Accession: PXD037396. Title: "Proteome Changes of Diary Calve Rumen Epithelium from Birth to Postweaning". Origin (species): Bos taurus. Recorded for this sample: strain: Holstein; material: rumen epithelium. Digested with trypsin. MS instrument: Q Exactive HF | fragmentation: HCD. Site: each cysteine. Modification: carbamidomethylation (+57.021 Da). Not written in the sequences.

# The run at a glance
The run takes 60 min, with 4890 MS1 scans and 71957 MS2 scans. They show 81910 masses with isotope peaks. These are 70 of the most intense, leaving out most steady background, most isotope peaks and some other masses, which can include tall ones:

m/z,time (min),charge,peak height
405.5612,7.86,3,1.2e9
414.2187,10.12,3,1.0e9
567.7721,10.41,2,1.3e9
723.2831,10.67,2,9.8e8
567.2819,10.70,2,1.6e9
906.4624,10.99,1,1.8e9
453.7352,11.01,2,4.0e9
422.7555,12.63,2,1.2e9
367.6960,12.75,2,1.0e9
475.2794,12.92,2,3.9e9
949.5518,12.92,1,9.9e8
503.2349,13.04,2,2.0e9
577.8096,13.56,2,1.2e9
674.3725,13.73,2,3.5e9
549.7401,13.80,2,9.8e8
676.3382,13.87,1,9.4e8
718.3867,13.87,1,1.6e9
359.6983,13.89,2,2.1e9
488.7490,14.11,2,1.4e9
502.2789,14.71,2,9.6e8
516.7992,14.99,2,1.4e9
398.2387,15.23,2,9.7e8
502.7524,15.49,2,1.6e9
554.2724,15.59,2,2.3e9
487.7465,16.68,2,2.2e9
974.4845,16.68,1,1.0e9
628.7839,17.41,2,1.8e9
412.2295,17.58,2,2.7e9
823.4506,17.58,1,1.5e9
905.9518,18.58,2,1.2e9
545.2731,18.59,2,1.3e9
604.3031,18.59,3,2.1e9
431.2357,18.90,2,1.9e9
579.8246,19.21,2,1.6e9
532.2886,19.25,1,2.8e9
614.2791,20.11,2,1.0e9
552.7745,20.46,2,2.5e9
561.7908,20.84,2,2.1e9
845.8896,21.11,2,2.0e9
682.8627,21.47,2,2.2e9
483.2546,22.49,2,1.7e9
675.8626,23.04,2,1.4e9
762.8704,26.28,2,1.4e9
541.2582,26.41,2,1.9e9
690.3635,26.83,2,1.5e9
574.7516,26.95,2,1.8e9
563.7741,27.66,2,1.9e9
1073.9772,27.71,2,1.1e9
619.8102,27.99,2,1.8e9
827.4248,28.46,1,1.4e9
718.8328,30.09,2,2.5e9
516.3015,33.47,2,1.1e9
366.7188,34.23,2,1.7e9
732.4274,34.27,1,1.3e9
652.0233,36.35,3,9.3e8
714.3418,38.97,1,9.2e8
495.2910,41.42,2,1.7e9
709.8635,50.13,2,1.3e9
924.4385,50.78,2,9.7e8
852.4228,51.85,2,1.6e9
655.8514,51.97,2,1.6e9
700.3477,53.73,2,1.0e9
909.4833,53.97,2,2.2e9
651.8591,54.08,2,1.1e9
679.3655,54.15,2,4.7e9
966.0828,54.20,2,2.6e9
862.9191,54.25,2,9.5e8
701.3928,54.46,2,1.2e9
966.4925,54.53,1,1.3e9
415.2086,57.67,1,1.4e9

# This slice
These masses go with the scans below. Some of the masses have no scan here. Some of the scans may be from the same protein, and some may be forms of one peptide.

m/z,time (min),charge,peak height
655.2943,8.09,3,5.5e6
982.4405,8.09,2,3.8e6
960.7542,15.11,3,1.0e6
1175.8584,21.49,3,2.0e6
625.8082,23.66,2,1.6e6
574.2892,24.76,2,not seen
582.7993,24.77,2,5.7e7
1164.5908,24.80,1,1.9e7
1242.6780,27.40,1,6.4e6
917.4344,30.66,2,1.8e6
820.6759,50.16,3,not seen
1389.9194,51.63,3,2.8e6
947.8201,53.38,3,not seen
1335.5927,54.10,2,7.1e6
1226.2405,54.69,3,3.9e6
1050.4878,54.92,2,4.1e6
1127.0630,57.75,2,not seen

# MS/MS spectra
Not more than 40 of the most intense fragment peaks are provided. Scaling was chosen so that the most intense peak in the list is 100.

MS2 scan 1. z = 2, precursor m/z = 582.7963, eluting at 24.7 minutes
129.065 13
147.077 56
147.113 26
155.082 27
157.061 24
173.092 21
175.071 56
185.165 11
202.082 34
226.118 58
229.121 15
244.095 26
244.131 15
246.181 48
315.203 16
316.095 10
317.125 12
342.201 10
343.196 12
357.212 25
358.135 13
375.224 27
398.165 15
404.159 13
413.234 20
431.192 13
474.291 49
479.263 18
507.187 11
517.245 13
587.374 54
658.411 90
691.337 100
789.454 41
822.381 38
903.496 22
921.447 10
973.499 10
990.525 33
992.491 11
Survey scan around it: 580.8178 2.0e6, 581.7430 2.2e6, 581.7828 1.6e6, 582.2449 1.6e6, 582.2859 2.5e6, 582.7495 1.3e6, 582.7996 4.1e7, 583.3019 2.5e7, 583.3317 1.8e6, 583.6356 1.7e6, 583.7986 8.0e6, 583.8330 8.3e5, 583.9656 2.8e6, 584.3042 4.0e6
Best candidate: SSSNMAIVEVK [99%]
Source protein: Alpha-2-macroglobulin like 1 (A2ML1, F1MB32)
Explained peaks: 147.113 (y1), 246.181 (y2), 375.224 (y3), 474.291 (y4), 587.374 (y5), 658.411 (y6), 789.454 (y7), 903.496 (y8), 990.525 (y9), 175.071 (b2), 507.187 (b5), 357.212 (y3-H2O), 973.499 (y9-NH3), 157.061 (b2-H2O), 244.095 (b3-H2O), 358.135 (b4-H2O), 147.077 (a2), 202.082 (int. SN), 317.125 (int. NMA), 342.201 (int. IVE), 404.159 (int. SNMA)

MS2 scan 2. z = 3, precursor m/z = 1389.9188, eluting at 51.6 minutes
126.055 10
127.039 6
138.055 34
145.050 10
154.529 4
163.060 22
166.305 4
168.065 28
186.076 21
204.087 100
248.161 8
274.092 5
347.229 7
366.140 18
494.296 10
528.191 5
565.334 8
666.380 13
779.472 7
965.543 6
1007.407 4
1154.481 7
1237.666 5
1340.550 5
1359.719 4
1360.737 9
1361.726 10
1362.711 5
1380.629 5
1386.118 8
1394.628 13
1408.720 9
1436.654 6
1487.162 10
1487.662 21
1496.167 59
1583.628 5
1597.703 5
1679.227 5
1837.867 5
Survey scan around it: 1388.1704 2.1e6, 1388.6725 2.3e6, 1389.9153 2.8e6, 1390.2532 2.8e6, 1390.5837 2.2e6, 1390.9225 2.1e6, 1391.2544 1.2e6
Best candidate: HSNGSYSAFGEQDGNGNTWLTAFVTK carrying about 1378 Da of N-glycan of unsettled composition, taking the precursor as the M+1 isotope peak [90%]
Source protein: Alpha-2-macroglobulin like 1 (A2ML1, F1MB32)
Explained peaks: 248.161 (y2), 347.229 (y3), 494.296 (y4), 565.334 (y5), 666.380 (y6), 779.472 (y7), 965.543 (y8), 1237.666 (y11), 1408.720 (y13), 1837.867 (y17), 138.055 (HexNAc fragment oxonium), 168.065 (HexNAc-2H2O oxonium), 186.076 (HexNAc-H2O oxonium), 204.087 (HexNAc oxonium), 366.140 (HexHexNAc oxonium), 528.191 (Hex2HexNAc oxonium), 1394.628 (Y0²⁺), 1496.167 (Y1²⁺), 1597.703 (Y2²⁺)

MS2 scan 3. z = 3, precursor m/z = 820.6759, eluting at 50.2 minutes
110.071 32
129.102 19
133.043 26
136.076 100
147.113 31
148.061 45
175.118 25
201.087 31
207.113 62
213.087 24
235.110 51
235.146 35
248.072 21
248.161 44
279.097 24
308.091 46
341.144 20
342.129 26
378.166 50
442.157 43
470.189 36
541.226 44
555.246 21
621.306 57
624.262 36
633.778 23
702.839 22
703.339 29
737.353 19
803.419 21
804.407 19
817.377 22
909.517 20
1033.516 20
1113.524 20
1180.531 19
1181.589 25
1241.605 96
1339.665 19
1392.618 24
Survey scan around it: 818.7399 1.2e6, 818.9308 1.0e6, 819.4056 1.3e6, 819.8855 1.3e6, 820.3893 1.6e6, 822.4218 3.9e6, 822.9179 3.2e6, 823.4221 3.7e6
Best candidate: VYDYYLPDEQATIQYSDSCE as its M+1 isotope [55%]; else VYDYYLPDEQATIQ(deam)YSDSCE [20%]; else VYDYYLPDEQ(deam)ATIQYSDSCE [10%]
Source protein: Alpha-2-macroglobulin like 1 (A2ML1, F1MB32)
Explained peaks (first sequence): 148.061 (y1), 308.091 (y2), 378.166 (b3), 541.226 (b4), 817.377 (b6), 235.146 (a2), 342.129 (int. PDE), 442.157 (int. YDY), 470.189 (int. PDEQ), 555.246 (int. DYYL), 133.043 (C(cam) immonium), 136.076 (Y immonium)

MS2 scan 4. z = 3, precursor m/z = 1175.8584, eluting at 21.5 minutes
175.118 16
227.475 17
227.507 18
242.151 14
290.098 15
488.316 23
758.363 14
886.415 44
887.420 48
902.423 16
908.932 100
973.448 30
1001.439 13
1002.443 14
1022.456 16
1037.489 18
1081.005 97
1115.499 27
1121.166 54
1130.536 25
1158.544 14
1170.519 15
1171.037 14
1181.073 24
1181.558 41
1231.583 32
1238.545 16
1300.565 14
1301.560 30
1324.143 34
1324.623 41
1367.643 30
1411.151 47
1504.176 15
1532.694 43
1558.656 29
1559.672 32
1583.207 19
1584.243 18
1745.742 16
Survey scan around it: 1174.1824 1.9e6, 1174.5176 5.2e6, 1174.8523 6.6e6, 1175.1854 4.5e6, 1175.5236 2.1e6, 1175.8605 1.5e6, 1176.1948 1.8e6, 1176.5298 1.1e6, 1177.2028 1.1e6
Best candidate: SDSATGGESSGQTTVSQEPSGCSNQRPTEDLTVR [90%]
Source protein: UBX domain-containing protein 4 (UBXN4, Q3ZBU9)
Explained peaks: 175.118 (y1), 488.316 (y4), 908.932 (y16²⁺), 973.448 (y17²⁺), 1037.489 (y18²⁺), 1081.005 (y19²⁺), 1130.536 (y20²⁺), 1181.073 (y21²⁺), 1231.583 (y22²⁺), 1324.143 (y24²⁺), 1367.643 (y25²⁺), 1411.151 (y26²⁺), 1504.176 (y28²⁺), 1532.694 (y29²⁺), 1583.207 (y30²⁺), 290.098 (b3)

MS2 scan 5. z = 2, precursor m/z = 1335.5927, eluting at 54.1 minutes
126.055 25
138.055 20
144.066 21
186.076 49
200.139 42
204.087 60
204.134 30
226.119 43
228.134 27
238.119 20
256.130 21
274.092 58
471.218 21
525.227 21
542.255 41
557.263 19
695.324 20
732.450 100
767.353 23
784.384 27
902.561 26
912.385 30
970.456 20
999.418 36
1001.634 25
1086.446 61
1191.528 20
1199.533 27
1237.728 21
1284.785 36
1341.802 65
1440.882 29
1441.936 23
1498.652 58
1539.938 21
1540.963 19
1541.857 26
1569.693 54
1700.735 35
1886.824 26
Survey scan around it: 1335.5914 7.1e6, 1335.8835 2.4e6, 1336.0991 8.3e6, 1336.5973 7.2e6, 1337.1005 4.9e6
Best candidate: NIQDALEWMAGNQLSSGCYDNVGK [99%]
Source protein: Alpha-2-macroglobulin like 1 (A2ML1, F1MB32)
Explained peaks: 204.134 (y2), 695.324 (y6), 912.385 (y8), 999.418 (y9), 1086.446 (y10), 1199.533 (y11), 1498.652 (y14), 1569.693 (y15), 1700.735 (y16), 1886.824 (y17), 228.134 (b2), 471.218 (b4), 542.255 (b5), 784.384 (b7), 970.456 (b8), 525.227 (b5-NH3), 767.353 (b7-NH3), 200.139 (a2)

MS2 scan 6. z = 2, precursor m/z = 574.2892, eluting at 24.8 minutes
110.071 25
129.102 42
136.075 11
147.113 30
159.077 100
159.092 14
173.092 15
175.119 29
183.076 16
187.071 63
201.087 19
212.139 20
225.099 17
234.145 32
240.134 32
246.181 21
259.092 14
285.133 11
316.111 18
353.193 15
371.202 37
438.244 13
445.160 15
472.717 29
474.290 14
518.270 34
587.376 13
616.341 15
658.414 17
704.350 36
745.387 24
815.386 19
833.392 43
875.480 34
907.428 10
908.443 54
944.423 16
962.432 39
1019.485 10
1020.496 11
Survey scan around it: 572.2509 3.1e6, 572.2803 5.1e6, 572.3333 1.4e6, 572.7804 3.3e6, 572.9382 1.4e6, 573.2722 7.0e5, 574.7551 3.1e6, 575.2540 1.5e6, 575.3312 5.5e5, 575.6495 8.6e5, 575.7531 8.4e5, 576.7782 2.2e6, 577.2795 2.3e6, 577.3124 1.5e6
Best candidate: SSSN(-nh3)MAIVEVK [35%]; else anything else [65%]
Source protein: Alpha-2-macroglobulin like 1 (A2ML1, F1MB32), if the peptide is right
Explained peaks: 147.113 (y1), 246.181 (y2), 474.290 (y4), 587.376 (y5), 658.414 (y6), 129.102 (y1-H2O)

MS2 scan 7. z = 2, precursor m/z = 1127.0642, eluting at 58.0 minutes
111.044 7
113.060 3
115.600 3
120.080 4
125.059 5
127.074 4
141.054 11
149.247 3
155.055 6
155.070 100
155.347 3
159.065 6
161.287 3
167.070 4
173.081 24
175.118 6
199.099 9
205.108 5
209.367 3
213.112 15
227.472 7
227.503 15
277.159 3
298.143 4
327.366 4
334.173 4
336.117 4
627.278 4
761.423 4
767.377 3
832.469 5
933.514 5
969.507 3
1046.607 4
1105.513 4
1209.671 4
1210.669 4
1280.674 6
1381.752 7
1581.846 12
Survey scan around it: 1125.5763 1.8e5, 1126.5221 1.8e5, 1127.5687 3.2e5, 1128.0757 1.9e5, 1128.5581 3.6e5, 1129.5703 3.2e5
Best candidate: GGVDDEVSLTAYITAALLEMGK [90%]
Source protein: Alpha-2-macroglobulin like 1 (A2ML1, F1MB32)
Explained peaks: 761.423 (y7), 832.469 (y8), 933.514 (y9), 1046.607 (y10), 1209.671 (y11), 1280.674 (y12), 1381.752 (y13), 1581.846 (y15), 1210.669 (y11 13C)

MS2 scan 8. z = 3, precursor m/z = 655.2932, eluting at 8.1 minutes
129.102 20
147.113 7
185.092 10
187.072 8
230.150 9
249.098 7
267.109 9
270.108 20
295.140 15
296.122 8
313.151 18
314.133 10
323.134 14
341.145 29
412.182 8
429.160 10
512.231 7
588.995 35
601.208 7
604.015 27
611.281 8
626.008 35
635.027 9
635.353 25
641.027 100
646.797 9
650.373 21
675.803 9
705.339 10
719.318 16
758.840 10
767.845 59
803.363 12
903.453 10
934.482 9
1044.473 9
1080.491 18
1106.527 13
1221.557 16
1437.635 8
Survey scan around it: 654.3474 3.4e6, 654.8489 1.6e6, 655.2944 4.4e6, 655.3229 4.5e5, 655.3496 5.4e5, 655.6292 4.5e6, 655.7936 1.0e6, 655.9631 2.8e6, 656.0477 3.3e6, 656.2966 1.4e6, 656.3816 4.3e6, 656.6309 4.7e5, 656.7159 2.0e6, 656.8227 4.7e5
Best candidate: EGTAAPSEN(deam)GDTKTEEAQK [99%]
Source protein: High mobility group nucleosome-binding domain-containing protein 3 (HMGN3, Q3ZBV4)
Explained peaks: 147.113 (y1), 705.339 (y6), 934.482 (y8), 1106.527 (y10), 1221.557 (y11), 611.281 (y11²⁺), 675.803 (y12²⁺), 1437.635 (y13), 719.318 (y13²⁺), 767.845 (y14²⁺), 803.363 (y15²⁺), 187.072 (b2), 129.102 (y1-H2O), 758.840 (y14-H2O²⁺), 270.108 (b3-H2O), 341.145 (b4-H2O), 412.182 (b5-H2O), 296.122 (int. PSE-H2O), 314.133 (int. PSE), 429.160 (int. PSEN(deam)), 601.208 (int. PSEN(deam)GD)

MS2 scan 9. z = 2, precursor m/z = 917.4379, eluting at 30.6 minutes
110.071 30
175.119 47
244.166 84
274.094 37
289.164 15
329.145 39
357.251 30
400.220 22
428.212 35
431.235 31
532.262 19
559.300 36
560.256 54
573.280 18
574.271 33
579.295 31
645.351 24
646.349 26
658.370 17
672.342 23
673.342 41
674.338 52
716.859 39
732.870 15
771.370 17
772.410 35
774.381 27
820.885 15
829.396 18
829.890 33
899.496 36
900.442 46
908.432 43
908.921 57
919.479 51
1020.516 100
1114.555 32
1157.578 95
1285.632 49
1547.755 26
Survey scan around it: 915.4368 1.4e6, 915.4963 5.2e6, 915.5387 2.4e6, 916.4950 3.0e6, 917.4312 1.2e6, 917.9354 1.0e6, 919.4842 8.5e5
Best candidate: SAQN(deam)FQHTFNVQAANR [95%]
Source protein: Alpha-2-macroglobulin like 1 (A2ML1, F1MB32)
Explained peaks: 175.119 (y1), 289.164 (y2), 431.235 (y4), 559.300 (y5), 658.370 (y6), 772.410 (y7), 919.479 (y8), 1020.516 (y9), 1157.578 (y10), 579.295 (y10²⁺), 1285.632 (y11), 716.859 (y12²⁺), 1547.755 (y13), 774.381 (y13²⁺), 829.396 (y14-H2O²⁺), 829.890 (y14-NH3²⁺), 908.432 (parent-H2O²⁺), 908.921 (parent-NH3²⁺), 110.071 (H immonium)

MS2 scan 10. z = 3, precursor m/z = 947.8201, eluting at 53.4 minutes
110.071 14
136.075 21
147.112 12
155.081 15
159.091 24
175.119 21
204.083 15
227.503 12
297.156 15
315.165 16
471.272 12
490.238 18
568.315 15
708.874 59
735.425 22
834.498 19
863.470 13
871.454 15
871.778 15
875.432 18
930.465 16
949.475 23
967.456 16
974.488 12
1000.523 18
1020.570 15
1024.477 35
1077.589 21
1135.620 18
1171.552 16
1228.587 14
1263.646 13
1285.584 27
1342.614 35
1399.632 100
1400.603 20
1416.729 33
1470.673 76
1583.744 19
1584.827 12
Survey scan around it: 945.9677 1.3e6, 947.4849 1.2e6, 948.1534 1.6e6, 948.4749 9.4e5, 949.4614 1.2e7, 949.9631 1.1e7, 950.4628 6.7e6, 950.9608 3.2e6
Best candidate: LTWSQLGGSPTEPAPGGQGWVSSSLTLK [90%]
Source protein: Basal cell adhesion molecule (BCAM, Q9MZ08)
Explained peaks: 147.112 (y1), 735.425 (y7), 834.498 (y8), 1020.570 (y9), 1077.589 (y10), 1416.729 (y14), 708.874 (y14²⁺), 1584.827 (y16), 930.465 (b9), 315.165 (int. LGGS), 159.091 (W immonium)

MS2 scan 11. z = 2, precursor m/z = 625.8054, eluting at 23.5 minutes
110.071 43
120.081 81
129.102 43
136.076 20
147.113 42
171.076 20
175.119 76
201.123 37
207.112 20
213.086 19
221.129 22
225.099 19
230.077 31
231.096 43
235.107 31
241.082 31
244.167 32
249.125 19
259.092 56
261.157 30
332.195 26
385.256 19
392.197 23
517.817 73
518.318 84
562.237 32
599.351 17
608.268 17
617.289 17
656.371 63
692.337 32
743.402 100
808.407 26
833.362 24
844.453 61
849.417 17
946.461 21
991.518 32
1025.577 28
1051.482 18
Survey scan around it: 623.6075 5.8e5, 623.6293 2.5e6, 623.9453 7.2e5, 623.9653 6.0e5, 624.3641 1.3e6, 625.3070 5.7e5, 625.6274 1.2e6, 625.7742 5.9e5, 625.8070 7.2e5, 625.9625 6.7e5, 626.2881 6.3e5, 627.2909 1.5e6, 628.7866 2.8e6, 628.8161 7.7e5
Best candidate: EEFTSGGPLGQK as its M+1 isotope [90%]
Source protein: Platelet-activating factor acetylhydrolase IB subunit beta (PAFAH1B1, P43033)
Explained peaks: 147.113 (y1), 332.195 (y3), 599.351 (y6), 656.371 (y7), 743.402 (y8), 844.453 (y9), 991.518 (y10), 259.092 (b2), 129.102 (y1-H2O), 241.082 (b2-H2O), 231.096 (a2), 120.081 (F immonium)

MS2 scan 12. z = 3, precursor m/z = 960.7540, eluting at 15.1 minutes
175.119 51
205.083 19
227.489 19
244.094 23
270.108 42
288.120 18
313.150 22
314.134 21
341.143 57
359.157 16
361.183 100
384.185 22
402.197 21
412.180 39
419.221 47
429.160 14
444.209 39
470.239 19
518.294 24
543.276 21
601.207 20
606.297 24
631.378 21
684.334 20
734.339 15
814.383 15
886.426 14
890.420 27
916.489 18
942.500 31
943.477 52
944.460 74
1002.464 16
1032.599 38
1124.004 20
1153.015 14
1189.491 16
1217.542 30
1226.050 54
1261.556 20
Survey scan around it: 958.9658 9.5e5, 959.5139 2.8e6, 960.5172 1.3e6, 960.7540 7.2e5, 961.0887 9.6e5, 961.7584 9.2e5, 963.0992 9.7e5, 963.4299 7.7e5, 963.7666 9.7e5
Best candidate: EGTAAPSEN(deam)GDTKTEEAQKTESVANEGE [45%]; else EGTAAPSENGDTKTEEAQKTESVAN(deam)EGE [10%]; else anything else [45%]
Source protein: High mobility group nucleosome-binding domain-containing protein 3 (HMGN3, Q3ZBV4), if the peptide is right
Explained peaks (first sequence): 205.083 (y2), 1226.050 (y23²⁺), 1261.556 (y24²⁺), 288.120 (b3), 359.157 (b4), 270.108 (b3-H2O), 412.180 (b5-H2O), 314.134 (int. PSE), 429.160 (int. PSEN(deam))

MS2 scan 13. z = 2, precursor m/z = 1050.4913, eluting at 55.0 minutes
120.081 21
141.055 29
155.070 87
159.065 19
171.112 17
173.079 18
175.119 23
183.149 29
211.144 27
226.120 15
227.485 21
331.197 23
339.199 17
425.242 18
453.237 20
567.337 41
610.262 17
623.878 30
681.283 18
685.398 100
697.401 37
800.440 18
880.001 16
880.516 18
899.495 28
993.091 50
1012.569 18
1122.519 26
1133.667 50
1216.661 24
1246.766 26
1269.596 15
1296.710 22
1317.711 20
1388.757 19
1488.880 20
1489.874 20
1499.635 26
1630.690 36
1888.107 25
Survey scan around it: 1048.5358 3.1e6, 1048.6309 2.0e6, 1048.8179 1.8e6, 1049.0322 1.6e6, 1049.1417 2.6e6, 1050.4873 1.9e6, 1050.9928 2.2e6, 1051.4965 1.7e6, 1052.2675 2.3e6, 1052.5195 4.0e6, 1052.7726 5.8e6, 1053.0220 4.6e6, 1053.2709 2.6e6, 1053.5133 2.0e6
Best candidate: GILSVMDDFAQEIATCSSR [90%]
Source protein: Basal cell adhesion molecule (BCAM, Q9MZ08)
Explained peaks: 175.119 (y1), 610.262 (y5), 1122.519 (y10), 1269.596 (y11), 1499.635 (y13), 1630.690 (y14), 171.112 (b2), 120.081 (F immonium)

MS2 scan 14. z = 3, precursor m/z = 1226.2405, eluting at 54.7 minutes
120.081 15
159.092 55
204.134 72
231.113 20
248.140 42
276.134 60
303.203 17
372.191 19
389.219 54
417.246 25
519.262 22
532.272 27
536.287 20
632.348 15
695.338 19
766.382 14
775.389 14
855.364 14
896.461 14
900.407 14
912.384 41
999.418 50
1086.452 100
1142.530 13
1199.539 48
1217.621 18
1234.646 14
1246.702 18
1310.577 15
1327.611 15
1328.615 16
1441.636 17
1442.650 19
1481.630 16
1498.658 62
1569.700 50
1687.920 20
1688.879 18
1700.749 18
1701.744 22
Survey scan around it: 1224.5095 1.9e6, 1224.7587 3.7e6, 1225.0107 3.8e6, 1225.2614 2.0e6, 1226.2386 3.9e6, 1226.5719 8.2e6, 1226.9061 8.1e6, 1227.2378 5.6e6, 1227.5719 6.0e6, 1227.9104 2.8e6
Against scan 5, the neutral mass is about 1006.53 Da heavier. Shared peaks include that scan's y6, y8, y9, y10, y11, y14, y15 and y16. Moved by the same mass: scan 5's b2 to 1234.646 (b10 here).
Best candidate: QFIFIDDKNIQDALEWMAGNQLSSGCYDNVGK [99%]
Source protein: Alpha-2-macroglobulin like 1 (A2ML1, F1MB32)
Explained peaks: 204.134 (y2), 303.203 (y3), 417.246 (y4), 532.272 (y5), 695.338 (y6), 855.364 (y7), 912.384 (y8), 999.418 (y9), 1086.452 (y10), 1199.539 (y11), 1441.636 (y13), 1498.658 (y14), 1569.700 (y15), 1700.749 (y16), 276.134 (b2), 389.219 (b3), 536.287 (b4), 1234.646 (b10), 1310.577 (y12-NH3), 1481.630 (y14-NH3), 372.191 (b3-NH3), 519.262 (b4-NH3), 632.348 (b5-NH3), 1217.621 (b10-NH3), 766.382 (b13-NH3²⁺), 248.140 (a2), 120.081 (F immonium), 159.092 (W immonium), 1442.650 (y13 13C), 1701.744 (y16 13C)

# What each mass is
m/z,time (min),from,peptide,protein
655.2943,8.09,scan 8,EGTAAPSEN(deam)GDTKTEEAQK,HMGN3
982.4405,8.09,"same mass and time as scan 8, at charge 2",EGTAAPSEN(deam)GDTKTEEAQK,HMGN3
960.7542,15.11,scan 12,EGTAAPSEN(deam)GDTKTEEAQKTESVANEGE (only a guess),"HMGN3, if the peptide is right"
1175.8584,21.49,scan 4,SDSATGGESSGQTTVSQEPSGCSNQRPTEDLTVR,UBXN4
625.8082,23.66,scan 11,EEFTSGGPLGQK as its M+1 isotope,PAFAH1B1
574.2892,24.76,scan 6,SSSN(-nh3)MAIVEVK (only a guess),"A2ML1, if the peptide is right"
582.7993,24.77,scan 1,SSSNMAIVEVK,A2ML1
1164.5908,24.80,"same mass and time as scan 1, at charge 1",SSSNMAIVEVK,A2ML1
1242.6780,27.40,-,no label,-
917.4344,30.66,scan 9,SAQN(deam)FQHTFNVQAANR,A2ML1
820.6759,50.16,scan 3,VYDYYLPDEQATIQYSDSCE as its M+1 isotope (uncertain),A2ML1
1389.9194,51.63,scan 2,"HSNGSYSAFGEQDGNGNTWLTAFVTK, glycosylated (about 1378 Da of glycan, composition uncertain), taking the precursor as the M+1 isotope peak",A2ML1
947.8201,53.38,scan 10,LTWSQLGGSPTEPAPGGQGWVSSSLTLK,BCAM
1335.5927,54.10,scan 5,NIQDALEWMAGNQLSSGCYDNVGK,A2ML1
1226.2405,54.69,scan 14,QFIFIDDKNIQDALEWMAGNQLSSGCYDNVGK,A2ML1
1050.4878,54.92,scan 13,GILSVMDDFAQEIATCSSR,BCAM
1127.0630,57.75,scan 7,GGVDDEVSLTAYITAALLEMGK,A2ML1

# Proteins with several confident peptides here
- Scans 1, 2, 3, 5, 7, 9 and 14: 7 peptides of Alpha-2-macroglobulin like 1 (A2ML1, F1MB32). These scans cover residues 1022-1047, 1054-1085, 1093-1114, 1272-1287, 1364-1374 and 1439-1458 of its 1458 residues. Scan 6 may belong here too.
- Scans 10 and 13: 2 peptides of Basal cell adhesion molecule (BCAM, Q9MZ08). These scans cover residues 157-175 and 483-510 of its 628 residues.